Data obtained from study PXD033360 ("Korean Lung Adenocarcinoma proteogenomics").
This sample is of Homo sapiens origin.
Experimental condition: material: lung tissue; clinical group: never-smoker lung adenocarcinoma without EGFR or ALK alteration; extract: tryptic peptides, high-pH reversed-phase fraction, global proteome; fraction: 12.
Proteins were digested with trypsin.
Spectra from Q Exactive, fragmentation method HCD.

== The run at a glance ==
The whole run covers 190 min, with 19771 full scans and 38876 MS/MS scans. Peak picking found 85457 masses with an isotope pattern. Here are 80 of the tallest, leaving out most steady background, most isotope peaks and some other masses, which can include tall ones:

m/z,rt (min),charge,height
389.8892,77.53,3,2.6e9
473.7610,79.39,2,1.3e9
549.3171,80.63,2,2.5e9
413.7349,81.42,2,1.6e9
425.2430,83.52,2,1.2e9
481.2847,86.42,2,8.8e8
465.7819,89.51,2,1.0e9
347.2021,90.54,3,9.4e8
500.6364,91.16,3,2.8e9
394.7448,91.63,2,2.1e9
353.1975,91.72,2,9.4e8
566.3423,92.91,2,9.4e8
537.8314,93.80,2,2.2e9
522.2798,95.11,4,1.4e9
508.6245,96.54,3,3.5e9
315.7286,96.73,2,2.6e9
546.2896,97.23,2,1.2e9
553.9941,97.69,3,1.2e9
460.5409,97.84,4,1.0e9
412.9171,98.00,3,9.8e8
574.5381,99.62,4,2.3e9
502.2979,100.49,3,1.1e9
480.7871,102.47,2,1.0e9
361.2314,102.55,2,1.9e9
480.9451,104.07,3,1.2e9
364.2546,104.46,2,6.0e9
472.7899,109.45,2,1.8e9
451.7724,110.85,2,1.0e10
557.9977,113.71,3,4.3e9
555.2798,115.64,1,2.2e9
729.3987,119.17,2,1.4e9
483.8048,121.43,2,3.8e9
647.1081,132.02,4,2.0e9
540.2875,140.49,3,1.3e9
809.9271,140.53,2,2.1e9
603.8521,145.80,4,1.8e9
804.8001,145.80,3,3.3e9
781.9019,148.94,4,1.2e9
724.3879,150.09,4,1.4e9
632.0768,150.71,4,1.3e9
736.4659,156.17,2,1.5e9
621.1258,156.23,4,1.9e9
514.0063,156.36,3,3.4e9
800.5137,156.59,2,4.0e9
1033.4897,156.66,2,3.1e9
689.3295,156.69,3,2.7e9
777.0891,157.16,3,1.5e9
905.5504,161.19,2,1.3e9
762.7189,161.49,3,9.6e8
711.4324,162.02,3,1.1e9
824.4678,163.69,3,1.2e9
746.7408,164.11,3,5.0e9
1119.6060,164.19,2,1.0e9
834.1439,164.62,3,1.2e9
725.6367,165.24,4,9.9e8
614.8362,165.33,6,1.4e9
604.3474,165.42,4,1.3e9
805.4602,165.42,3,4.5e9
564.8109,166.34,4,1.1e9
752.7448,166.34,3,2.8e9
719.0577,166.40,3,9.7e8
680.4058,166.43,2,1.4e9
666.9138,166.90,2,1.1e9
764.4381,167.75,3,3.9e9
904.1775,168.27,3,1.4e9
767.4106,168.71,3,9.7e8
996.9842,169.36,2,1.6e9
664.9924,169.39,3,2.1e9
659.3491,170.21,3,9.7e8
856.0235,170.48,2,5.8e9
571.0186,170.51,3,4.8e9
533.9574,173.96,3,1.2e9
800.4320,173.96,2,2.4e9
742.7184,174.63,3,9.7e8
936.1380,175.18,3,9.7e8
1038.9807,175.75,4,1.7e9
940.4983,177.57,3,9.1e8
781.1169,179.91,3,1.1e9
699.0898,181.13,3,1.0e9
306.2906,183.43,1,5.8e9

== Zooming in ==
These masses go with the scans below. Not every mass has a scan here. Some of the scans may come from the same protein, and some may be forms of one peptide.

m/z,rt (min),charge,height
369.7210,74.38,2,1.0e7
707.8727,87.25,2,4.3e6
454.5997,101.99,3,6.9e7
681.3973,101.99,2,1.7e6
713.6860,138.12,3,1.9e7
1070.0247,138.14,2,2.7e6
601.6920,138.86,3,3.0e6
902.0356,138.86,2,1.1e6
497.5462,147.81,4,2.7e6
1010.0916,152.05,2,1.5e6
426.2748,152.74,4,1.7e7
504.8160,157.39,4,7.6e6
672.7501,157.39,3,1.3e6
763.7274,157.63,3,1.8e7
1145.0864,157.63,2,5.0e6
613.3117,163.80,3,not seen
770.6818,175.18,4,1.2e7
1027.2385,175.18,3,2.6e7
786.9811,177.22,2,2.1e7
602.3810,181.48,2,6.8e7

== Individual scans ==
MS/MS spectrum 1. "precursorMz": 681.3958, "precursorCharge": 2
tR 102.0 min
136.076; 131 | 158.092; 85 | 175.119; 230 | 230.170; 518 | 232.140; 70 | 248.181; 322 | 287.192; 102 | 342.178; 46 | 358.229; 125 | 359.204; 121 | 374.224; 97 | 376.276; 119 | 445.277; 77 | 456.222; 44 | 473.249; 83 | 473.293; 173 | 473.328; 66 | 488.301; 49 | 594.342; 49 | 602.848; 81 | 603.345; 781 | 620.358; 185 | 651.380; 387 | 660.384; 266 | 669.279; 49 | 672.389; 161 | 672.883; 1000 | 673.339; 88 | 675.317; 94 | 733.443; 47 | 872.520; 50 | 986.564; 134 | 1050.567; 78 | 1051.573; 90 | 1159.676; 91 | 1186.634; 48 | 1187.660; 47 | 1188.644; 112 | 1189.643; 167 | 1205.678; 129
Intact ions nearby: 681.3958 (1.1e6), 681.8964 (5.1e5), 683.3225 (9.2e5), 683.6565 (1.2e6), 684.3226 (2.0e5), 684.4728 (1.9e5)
Peaks accounted for:
prec-17^2	672.883
intact tag	230.170
y1	175.119
b4	620.358
b3	473.293
prec-18^2	672.389
b7-17	986.564
y3	359.204
b1	287.192
b2	374.224
y1-17	158.092
y4	473.249
b6^2	445.277
b6-17	872.520
b9^2	594.342
b5	733.443
y3-17	342.178
y4-17	456.222
Peptide call: [TMT6plex]-GSVFLRNPSR
ID confidence: 0.99

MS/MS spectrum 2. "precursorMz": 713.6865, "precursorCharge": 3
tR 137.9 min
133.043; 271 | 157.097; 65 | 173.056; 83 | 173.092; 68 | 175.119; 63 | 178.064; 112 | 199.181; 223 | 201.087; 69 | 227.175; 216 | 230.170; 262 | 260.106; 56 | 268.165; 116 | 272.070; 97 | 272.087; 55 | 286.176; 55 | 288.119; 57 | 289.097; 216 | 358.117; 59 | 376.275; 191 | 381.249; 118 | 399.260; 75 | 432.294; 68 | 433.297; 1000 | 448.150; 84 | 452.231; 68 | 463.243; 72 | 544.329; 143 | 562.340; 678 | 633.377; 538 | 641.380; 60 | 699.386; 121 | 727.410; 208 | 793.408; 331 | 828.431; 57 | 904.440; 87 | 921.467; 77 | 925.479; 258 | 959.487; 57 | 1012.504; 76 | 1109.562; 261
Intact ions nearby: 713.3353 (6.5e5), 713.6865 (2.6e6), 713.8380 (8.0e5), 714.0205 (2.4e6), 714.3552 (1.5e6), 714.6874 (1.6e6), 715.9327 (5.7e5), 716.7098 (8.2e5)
Peaks accounted for:
y2	433.297
y3	562.340
y4	633.377
y5	793.408
imm(C(cam))	133.043
intact tag	230.170
a2	199.181
C[Carbamidomethyl]Q internal	289.097
b2	227.175
y1	376.275
y3-18	544.329
b4-18	381.249
LAT-18 internal	268.165
y6-17	904.440
C[Carbamidomethyl]SAE internal	448.150
y6	921.467
b4	399.260
AE internal	201.087
AT internal	173.092
y6-18^2	452.231
b9	959.487
SAE internal	288.119
VC[Carbamidomethyl] internal	260.106
LAT internal	286.176
Peptide call: LLATLC[Carbamidomethyl]SAEVC[Carbamidomethyl]QC[Carbamidomethyl]AEGK[TMT6plex]
ID confidence: 0.99

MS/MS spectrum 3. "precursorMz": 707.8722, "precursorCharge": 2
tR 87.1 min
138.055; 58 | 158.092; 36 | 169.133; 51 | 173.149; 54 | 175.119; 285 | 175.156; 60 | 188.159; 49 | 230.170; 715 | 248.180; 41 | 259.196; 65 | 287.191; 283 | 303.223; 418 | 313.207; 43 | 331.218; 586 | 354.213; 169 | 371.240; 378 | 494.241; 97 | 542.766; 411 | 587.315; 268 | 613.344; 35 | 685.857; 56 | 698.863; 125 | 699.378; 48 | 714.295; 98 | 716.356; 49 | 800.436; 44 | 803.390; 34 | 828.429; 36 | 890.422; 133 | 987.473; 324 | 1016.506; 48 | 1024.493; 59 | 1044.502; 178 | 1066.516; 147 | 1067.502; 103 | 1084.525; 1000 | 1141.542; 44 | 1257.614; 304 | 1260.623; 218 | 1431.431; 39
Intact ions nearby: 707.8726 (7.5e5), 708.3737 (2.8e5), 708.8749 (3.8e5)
Peaks accounted for:
y10	1084.525
intact tag	230.170
b1	331.218
a1	303.223
y10^2	542.766
y3	371.240
y9	987.473
y1	175.119
y5	587.315
b8	1044.502
y3-17	354.213
y10-18	1066.516
y8	890.422
prec-18^2	698.863
y10-17	1067.502
y9^2	494.241
y6	716.356
a8	1016.506
a6	800.436
b6	828.429
y1-17	158.092
y7	803.390
Peptide call: [TMT6plex]-TPPSSESEPVR
ID confidence: 0.99

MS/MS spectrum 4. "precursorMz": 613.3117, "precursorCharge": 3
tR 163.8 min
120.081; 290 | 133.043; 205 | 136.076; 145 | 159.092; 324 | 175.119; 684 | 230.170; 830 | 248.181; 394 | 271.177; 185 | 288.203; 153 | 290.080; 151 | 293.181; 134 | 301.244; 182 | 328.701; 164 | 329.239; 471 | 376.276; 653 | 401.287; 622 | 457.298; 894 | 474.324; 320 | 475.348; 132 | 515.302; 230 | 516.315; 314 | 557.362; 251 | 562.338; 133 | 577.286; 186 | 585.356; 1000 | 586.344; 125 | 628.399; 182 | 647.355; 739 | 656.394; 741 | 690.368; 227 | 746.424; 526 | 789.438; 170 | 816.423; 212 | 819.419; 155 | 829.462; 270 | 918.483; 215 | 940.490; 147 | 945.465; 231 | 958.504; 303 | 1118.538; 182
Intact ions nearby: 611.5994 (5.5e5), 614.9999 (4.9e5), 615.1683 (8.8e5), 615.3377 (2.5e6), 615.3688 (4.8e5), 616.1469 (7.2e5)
Peaks accounted for:
b3	585.356
b2	457.298
intact tag	230.170
b4	656.394
y5	647.355
y1	175.119
y3	401.287
y6	746.424
b1	329.239
y4	516.315
y8-64	958.504
y7-64	829.462
a3	557.362
b6	945.465
b5	816.423
imm(C(cam))	133.043
y2-17	271.177
a1	301.244
y9-64	1118.538
a4	628.399
y2	288.203
C[Carbamidomethyl]E internal	290.080
Peptide call: [TMT6plex]-VQQAC[Carbamidomethyl]EM[Oxidation]VMDILR
ID confidence: 0.99

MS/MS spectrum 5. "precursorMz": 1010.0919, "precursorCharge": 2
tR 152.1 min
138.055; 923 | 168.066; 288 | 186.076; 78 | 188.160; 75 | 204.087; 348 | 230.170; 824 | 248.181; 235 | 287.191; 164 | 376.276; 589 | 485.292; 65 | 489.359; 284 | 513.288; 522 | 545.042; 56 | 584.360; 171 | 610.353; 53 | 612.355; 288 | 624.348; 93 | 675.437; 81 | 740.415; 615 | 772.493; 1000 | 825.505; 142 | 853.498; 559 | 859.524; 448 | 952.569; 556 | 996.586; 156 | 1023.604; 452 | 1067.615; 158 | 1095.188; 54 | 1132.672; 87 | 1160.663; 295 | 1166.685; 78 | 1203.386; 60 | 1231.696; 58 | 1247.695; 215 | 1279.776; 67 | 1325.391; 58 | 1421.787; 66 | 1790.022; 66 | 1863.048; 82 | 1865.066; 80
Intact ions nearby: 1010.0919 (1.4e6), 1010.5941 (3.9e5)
Peaks accounted for:
y4	772.493
intact tag	230.170
b5	740.415
y1	376.276
b6	853.498
b7	952.569
b3	513.288
b8	1023.604
y5	859.524
b9	1160.663
b4	612.355
y2	489.359
b10	1247.695
a4	584.360
b1	287.191
y7	1067.615
y6	996.586
a6	825.505
b10^2	624.348
a9	1132.672
y3	675.437
y8	1166.685
y9	1279.776
a3	485.292
Peptide call: [TMT6plex]-GPEVQLVAHSPWLK[TMT6plex]
ID confidence: 0.99

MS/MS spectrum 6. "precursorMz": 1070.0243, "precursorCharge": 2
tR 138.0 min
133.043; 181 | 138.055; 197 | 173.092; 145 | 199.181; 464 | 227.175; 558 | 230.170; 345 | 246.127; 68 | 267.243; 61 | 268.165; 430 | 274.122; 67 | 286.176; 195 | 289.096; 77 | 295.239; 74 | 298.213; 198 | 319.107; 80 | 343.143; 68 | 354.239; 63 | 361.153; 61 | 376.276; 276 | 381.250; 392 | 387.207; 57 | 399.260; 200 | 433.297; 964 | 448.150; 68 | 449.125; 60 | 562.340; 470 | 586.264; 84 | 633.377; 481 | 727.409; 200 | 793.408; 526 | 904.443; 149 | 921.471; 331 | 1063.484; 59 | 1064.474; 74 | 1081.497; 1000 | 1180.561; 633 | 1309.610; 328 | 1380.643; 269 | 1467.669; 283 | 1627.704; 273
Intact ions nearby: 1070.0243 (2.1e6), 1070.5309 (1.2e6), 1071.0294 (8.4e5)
Same neutral mass as scan 2, in a different charge state and at about the same time. Shared peaks include scan 2's b2, b4, y1, y2, y3, y4, y5 and y6.
Peaks accounted for:
y7	1081.497
y2	433.297
y8	1180.561
b2	227.175
y5	793.408
y4	633.377
y3	562.340
a2	199.181
LAT-18 internal	268.165
b4-18	381.250
intact tag	230.170
y6	921.471
y9	1309.610
y11	1467.669
y1	376.276
y12	1627.704
y10	1380.643
b4	399.260
b3	298.213
LAT internal	286.176
imm(C(cam))	133.043
y6-17	904.443
AT internal	173.092
C[Carbamidomethyl]SA internal	319.107
C[Carbamidomethyl]Q internal	289.096
y7-17	1064.474
C[Carbamidomethyl]SAE internal	448.150
LC[Carbamidomethyl]-28 internal	246.127
LC[Carbamidomethyl]S-18 internal	343.143
LC[Carbamidomethyl] internal	274.122
LC[Carbamidomethyl]S internal	361.153
C[Carbamidomethyl]QC[Carbamidomethyl] internal	449.125
y7-18	1063.484
Peptide call: LLATLC[Carbamidomethyl]SAEVC[Carbamidomethyl]QC[Carbamidomethyl]AEGK[TMT6plex]
ID confidence: 0.99

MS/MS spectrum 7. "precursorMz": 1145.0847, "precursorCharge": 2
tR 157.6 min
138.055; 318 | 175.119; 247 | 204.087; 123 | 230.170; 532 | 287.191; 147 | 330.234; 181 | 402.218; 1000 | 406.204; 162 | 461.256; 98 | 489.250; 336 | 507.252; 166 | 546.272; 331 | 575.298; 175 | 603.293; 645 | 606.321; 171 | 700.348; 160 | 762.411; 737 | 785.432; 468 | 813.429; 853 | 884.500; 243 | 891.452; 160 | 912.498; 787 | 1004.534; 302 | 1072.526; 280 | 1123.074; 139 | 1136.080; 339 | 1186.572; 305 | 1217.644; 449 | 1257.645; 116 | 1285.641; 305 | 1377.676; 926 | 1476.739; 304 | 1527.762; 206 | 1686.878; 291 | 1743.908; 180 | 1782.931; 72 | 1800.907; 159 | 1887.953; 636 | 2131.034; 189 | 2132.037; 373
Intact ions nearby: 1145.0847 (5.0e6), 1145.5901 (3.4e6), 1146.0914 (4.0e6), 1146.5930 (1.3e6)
Peaks accounted for:
b2	402.218
y14	1377.676
b7	813.429
b8	912.498
y8	762.411
b5	603.293
y20	1887.953
intact tag	230.170
a7	785.432
y13	1217.644
prec-18^2	1136.080
b3	489.250
b4	546.272
b11	1186.572
b12	1285.641
y15	1476.739
y10	1004.534
y17	1686.878
b9	1072.526
y1	175.119
a8	884.500
b14	1527.762
y18	1743.908
a5	575.298
y6	606.321
y5	507.252
y4	406.204
b6	700.348
y9	891.452
b1	287.191
a12	1257.645
a3	461.256
b17	1782.931
Peptide call: [TMT6plex]-GDSGGPLVC[Carbamidomethyl]GGVLEGVVTSGSR
ID confidence: 0.99

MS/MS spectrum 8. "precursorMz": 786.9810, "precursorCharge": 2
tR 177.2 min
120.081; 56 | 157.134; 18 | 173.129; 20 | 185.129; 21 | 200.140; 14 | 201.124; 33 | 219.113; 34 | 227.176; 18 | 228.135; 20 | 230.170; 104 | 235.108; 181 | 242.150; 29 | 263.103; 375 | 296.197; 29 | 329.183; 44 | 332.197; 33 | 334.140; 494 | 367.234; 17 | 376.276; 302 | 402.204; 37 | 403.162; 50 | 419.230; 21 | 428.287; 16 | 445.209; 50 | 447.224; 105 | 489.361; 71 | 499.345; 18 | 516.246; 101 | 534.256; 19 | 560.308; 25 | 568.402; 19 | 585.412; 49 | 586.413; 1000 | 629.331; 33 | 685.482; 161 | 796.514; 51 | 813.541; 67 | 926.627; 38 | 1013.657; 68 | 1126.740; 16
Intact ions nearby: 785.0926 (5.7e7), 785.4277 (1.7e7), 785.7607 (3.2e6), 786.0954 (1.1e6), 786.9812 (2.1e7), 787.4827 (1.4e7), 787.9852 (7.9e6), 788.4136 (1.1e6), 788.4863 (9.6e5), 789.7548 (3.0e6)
Peaks accounted for:
y3	586.413
b3	334.140
b2	263.103
y1	376.276
a2	235.108
y4	685.482
b4	447.224
intact tag	230.170
y2	489.361
y7	1013.657
y5	813.541
imm(F)	120.081
y5-17	796.514
SLQ internal	329.183
y6	926.627
FA internal	219.113
LS internal	201.124
FAL internal	332.197
b6-18	629.331
LQ internal	242.150
b5	560.308
a4	419.230
AL internal	185.129
LS-28 internal	173.129
QV internal	228.135
y3-18	568.402
AL-28 internal	157.134
LL internal	227.176
y8	1126.740
QV-28 internal	200.140
Peptide call: DFALLSLQVPLK[TMT6plex]
ID confidence: 0.99

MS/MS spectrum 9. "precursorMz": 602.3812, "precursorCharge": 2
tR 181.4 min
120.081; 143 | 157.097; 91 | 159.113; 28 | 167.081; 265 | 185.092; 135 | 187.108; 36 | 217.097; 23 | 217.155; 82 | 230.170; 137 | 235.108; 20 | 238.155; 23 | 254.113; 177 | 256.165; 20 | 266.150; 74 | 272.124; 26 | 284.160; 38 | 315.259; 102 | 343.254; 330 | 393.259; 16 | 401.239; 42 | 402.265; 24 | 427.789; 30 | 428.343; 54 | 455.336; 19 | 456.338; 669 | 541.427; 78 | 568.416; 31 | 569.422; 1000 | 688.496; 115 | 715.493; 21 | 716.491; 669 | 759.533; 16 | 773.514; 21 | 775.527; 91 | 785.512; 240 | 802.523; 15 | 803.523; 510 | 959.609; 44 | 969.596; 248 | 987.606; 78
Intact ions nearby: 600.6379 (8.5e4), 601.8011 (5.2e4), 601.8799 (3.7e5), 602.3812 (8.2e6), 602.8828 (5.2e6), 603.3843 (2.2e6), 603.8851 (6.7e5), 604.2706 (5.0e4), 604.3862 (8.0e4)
Peaks accounted for:
b3	569.422
b4	716.491
b2	456.338
b5	803.523
b1	343.254
SP-18 internal	167.081
b7-18	969.596
b5-18	785.512
SPS-18 internal	254.113
imm(F)	120.081
intact tag	230.170
SP internal	185.092
a4	688.496
a1	315.259
a5	775.527
SP-28 internal	157.097
y2	217.155
b7	987.606
a3	541.427
PSV-18 internal	266.150
a2	428.343
a7	959.609
y4	401.239
PSV internal	284.160
SV internal	187.108
SV-28 internal	159.113
SPS internal	272.124
FS-18 internal	217.097
FS internal	235.108
Peptide call: [TMT6plex]-LLLFSPSVV
ID confidence: 0.99

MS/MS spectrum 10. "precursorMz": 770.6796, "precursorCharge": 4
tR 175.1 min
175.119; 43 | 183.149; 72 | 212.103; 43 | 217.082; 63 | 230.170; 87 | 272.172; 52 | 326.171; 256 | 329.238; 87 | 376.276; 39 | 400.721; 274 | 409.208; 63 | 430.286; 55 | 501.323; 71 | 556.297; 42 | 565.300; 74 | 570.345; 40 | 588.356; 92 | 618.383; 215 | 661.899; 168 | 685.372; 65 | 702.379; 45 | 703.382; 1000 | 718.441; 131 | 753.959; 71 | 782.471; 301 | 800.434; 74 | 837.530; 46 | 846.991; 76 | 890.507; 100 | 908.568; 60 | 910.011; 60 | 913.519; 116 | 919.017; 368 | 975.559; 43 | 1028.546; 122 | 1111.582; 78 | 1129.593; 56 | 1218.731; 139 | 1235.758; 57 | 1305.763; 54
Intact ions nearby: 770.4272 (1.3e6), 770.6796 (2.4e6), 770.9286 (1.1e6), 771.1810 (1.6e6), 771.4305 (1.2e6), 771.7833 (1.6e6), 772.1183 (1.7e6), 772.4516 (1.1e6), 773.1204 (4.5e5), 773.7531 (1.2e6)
Peaks accounted for:
b5	703.382
y19^2	919.017
y16^2	782.471
DPL internal	326.171
y12^2	618.383
y13^2	661.899
y12-17	1218.731
y14^2	718.441
b8	1028.546
b7	913.519
y18^2	890.507
b4	588.356
b1	329.238
intact tag	230.170
b9-18	1111.582
y17^2	846.991
b6	800.434
b3	501.323
y15^2	753.959
b5-18	685.372
DT internal	217.082
y19-18^2	910.011
y8-17	908.568
y12	1235.758
b9	1129.593
b2	430.286
y13-17	1305.763
y2	272.172
y7-17	837.530
PGG internal	212.103
y20^2	975.559
y1	175.119
b4-18	570.345
Peptide call: [TMT6plex]-VTASDPLDTLGSEGALSPGGVASLLRLPR picked at isotope +1
ID confidence: 0.99

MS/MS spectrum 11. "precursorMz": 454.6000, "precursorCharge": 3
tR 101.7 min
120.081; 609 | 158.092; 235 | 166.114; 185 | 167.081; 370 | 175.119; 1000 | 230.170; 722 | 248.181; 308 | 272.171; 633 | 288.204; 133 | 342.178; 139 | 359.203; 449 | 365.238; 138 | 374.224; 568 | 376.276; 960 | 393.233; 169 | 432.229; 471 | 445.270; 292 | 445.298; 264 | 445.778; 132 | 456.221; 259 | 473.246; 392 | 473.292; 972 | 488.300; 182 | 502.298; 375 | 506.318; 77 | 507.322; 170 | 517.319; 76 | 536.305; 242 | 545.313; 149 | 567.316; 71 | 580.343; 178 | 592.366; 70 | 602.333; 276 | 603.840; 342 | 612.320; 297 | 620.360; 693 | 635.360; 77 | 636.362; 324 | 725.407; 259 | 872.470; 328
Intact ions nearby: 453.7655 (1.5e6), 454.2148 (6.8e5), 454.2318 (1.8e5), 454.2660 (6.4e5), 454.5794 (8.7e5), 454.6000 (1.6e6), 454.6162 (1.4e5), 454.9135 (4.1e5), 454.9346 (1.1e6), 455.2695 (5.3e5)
Same neutral mass as scan 1, in a different charge state and at about the same time. Recurring here: that scan's b2, b3, b4, y1, y3 and y4.
Peaks accounted for:
y1	175.119
b3	473.292
intact tag	230.170
b4	620.360
imm(F)	120.081
b2	374.224
y3	359.203
y4	473.246
b7^2	502.298
y7-17	872.470
y5-17	612.320
a3	445.298
y6-17	725.407
y4-17	456.221
y1-17	158.092
y3-17	342.178
a4	592.366
Peptide call: [TMT6plex]-GSVFLRNPSR
ID confidence: 0.99

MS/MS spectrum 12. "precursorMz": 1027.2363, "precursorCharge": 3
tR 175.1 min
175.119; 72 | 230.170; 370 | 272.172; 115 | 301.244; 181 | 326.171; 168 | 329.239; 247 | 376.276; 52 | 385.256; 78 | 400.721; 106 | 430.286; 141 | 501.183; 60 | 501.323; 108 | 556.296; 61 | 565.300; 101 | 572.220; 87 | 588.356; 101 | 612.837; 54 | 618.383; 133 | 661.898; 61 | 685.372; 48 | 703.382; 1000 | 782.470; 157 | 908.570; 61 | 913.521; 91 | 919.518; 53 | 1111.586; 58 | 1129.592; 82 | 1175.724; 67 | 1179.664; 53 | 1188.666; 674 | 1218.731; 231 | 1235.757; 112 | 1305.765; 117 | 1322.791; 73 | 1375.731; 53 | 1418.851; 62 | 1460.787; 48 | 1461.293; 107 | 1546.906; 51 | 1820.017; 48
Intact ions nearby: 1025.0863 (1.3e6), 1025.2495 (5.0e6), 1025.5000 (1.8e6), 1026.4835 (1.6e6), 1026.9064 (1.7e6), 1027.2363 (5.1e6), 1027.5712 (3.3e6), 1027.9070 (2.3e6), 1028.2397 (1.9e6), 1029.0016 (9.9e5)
Peaks accounted for:
b5	703.382
y24^2	1188.666
intact tag	230.170
b1	329.239
y12-17	1218.731
a1	301.244
DPL internal	326.171
y16^2	782.470
b2	430.286
y12^2	618.383
y13-17	1305.765
y2	272.172
y12	1235.757
b3	501.323
b4	588.356
b7	913.521
b9	1129.592
y3	385.256
y13	1322.791
y1	175.119
y14-17	1418.851
y8-17	908.570
y13^2	661.898
b9-18	1111.586
y24-18^2	1179.664
y28^2	1375.731
y16-17	1546.906
b5-18	685.372
y19-17	1820.017
Peptide call: [TMT6plex]-VTASDPLDTLGSEGALSPGGVASLLRLPR picked at isotope +1
ID confidence: 0.90

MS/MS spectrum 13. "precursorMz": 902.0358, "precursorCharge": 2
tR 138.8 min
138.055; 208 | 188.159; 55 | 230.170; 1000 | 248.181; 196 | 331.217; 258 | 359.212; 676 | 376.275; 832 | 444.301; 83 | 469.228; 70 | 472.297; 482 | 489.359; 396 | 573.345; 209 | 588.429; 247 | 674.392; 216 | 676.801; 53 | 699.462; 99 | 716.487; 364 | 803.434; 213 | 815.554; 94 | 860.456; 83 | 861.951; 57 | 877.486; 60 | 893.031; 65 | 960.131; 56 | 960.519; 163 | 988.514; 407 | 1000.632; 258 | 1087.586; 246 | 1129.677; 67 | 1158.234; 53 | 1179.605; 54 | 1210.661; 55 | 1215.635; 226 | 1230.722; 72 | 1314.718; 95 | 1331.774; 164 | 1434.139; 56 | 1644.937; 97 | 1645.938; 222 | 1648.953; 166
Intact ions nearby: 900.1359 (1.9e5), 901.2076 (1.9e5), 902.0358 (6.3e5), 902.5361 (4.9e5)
Peaks accounted for:
intact tag	230.170
y1	376.275
b1	359.212
b2	472.297
b7	988.514
y2	489.359
y4	716.487
a1	331.217
y7	1000.632
y3	588.429
b8	1087.586
b9	1215.635
b4	674.392
b5	803.434
b3	573.345
y10	1331.774
a7	960.519
y4-17	699.462
b10	1314.718
y5	815.554
a2	444.301
b6	860.456
y9	1230.722
y8	1129.677
prec-18^2	893.031
Peptide call: [TMT6plex]-EITTEGQVQVLK[TMT6plex]
ID confidence: 0.99

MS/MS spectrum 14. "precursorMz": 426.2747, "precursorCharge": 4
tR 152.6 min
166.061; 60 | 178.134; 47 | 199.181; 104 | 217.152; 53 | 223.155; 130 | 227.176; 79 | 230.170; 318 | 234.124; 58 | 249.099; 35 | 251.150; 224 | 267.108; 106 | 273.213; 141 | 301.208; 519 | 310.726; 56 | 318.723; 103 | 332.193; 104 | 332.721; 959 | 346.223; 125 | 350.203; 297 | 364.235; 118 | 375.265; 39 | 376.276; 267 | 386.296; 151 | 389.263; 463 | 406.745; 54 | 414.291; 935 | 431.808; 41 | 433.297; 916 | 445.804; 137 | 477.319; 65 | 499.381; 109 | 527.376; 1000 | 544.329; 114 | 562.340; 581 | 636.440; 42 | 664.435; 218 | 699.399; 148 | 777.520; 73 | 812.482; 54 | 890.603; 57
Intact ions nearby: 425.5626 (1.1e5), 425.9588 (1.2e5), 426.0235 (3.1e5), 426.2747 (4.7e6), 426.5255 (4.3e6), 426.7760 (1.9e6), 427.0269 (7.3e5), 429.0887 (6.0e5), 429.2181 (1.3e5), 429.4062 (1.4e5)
Peaks accounted for:
b3	527.376
b4^2	332.721
b2	414.291
y2	433.297
y3	562.340
b1	301.208
b5^2	389.263
intact tag	230.170
y4^2	350.203
y1	376.276
LH internal	251.150
b4	664.435
a2	386.296
y4	699.399
a1	273.213
b6^2	445.804
LH-28 internal	223.155
LLH internal	364.235
y3-18	544.329
a3	499.381
HE internal	267.108
LL-28 internal	199.181
LL internal	227.176
b5	777.520
LLHL internal	477.319
b6	890.603
y5^2	406.745
y5	812.482
y2^2	217.152
a4	636.440
HE-18 internal	249.099
Peptide call: [TMT6plex]-ALLHLLLHEGK[TMT6plex]
ID confidence: 0.99

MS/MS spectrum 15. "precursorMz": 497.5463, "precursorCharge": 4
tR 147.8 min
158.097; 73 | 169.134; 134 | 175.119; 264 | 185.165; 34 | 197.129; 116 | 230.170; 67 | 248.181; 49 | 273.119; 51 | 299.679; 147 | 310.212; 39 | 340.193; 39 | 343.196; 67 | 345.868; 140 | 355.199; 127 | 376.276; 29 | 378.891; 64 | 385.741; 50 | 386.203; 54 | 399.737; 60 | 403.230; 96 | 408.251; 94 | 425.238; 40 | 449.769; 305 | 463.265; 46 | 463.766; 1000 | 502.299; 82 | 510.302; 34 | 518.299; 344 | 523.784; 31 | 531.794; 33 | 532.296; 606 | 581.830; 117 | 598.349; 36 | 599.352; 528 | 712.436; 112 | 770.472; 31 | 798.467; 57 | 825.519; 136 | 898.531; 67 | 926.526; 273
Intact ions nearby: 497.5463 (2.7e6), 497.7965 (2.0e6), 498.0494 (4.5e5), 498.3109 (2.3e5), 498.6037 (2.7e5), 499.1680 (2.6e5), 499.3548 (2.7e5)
Peaks accounted for:
b6^2	463.766
b7^2	532.296
y5	599.352
b6	926.526
y1	175.119
b3^2	299.679
y7	825.519
PV-28 internal	169.134
b7^3	355.199
b8^2	581.830
PV internal	197.129
y6	712.436
y3	403.230
y4	502.299
a6	898.531
b4^2	343.196
intact tag	230.170
b5^2	399.737
b5	798.467
y3-17	386.203
y2-17	273.119
PVLD internal	425.238
LPV internal	310.212
b3	598.349
b7-17^2	523.784
a5	770.472
Peptide call: [TMT6plex]-RPDSLQHVLLPVLDR
ID confidence: 0.99

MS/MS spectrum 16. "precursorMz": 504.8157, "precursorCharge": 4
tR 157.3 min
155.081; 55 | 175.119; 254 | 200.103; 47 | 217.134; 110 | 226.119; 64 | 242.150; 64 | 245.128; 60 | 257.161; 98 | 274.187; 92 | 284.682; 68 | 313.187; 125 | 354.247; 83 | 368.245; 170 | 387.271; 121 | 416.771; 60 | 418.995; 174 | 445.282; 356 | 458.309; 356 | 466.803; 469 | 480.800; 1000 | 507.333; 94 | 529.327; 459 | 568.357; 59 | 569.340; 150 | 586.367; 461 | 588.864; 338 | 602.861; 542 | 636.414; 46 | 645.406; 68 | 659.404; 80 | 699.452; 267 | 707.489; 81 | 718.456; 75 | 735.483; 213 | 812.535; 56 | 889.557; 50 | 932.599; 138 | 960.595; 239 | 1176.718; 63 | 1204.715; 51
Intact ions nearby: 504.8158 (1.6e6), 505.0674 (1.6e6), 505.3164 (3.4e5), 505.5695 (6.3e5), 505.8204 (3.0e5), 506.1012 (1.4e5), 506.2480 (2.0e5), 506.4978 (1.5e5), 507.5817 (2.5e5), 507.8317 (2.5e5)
Peaks accounted for:
b7^2	480.800
b9^2	602.861
y5	586.367
b8^2	529.327
y4	458.309
b6^2	445.282
y6	699.452
y1	175.119
b7	960.595
b4	735.483
b4^2	368.245
y5-17	569.340
a7	932.599
LQA internal	313.187
y3	387.271
PF-28 internal	217.134
y2-17	257.161
y2	274.187
a4	707.489
b10^2	659.404
b4-17	718.456
LQ internal	242.150
PGA internal	226.119
a9	1176.718
PF internal	245.128
b5^2	416.771
y7	812.535
PG internal	155.081
b9	1204.715
b6	889.557
QA internal	200.103
b3	636.414
Peptide call: [TMT6plex]-RHLVPGAPFLLQALVR
ID confidence: 0.99

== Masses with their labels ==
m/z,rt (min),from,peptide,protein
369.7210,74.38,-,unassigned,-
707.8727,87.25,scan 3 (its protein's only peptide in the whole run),[TMT6plex]-TPPSSESEPVR,HCLS1 (rests on one peptide)
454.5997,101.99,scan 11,[TMT6plex]-GSVFLRNPSR,C4A (or a close relative)
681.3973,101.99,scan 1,[TMT6plex]-GSVFLRNPSR,C4A (or a close relative)
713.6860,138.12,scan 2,LLATLC[Carbamidomethyl]SAEVC[Carbamidomethyl]QC[Carbamidomethyl]AEGK[TMT6plex],C4A (or a close relative)
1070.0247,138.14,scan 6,LLATLC[Carbamidomethyl]SAEVC[Carbamidomethyl]QC[Carbamidomethyl]AEGK[TMT6plex],C4A (or a close relative)
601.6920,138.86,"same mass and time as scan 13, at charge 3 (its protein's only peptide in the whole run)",[TMT6plex]-EITTEGQVQVLK[TMT6plex],IPO11 (rests on one peptide)
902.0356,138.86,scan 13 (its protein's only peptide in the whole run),[TMT6plex]-EITTEGQVQVLK[TMT6plex],IPO11 (rests on one peptide)
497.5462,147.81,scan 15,[TMT6plex]-RPDSLQHVLLPVLDR,CFD
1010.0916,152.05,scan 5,[TMT6plex]-GPEVQLVAHSPWLK[TMT6plex],C4A (or a close relative)
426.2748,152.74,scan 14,[TMT6plex]-ALLHLLLHEGK[TMT6plex],C4A (or a close relative)
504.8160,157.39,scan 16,[TMT6plex]-RHLVPGAPFLLQALVR,C4A (or a close relative)
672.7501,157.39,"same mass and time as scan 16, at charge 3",[TMT6plex]-RHLVPGAPFLLQALVR,C4A (or a close relative)
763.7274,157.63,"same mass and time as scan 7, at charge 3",[TMT6plex]-GDSGGPLVC[Carbamidomethyl]GGVLEGVVTSGSR,CFD
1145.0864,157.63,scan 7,[TMT6plex]-GDSGGPLVC[Carbamidomethyl]GGVLEGVVTSGSR,CFD
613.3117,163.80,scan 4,[TMT6plex]-VQQAC[Carbamidomethyl]EM[Oxidation]VMDILR,KHSRP
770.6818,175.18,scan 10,[TMT6plex]-VTASDPLDTLGSEGALSPGGVASLLRLPR picked at isotope +1,C4A (or a close relative)
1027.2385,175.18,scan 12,[TMT6plex]-VTASDPLDTLGSEGALSPGGVASLLRLPR picked at isotope +1,C4A (or a close relative)
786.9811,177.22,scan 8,DFALLSLQVPLK[TMT6plex],C4A (or a close relative)
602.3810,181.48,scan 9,[TMT6plex]-LLLFSPSVV,C4A (or a close relative)

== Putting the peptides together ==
- Scans 1, 2, 5, 6, 8, 9, 10, 11, 12, 14 and 16: 8 peptides of Complement C4-A (C4A, P0C0L4). These scans cover residues 23-31, 54-63, 81-92, 105-118, 376-391, 980-1008, 1268-1278 and 1578-1594 of its 1744 residues. Each could also come from a close relative.
- Scans 7 and 15: 2 peptides of Complement factor D (CFD, P00746). These scans cover residues 162-176 and 206-227 of its 253 residues.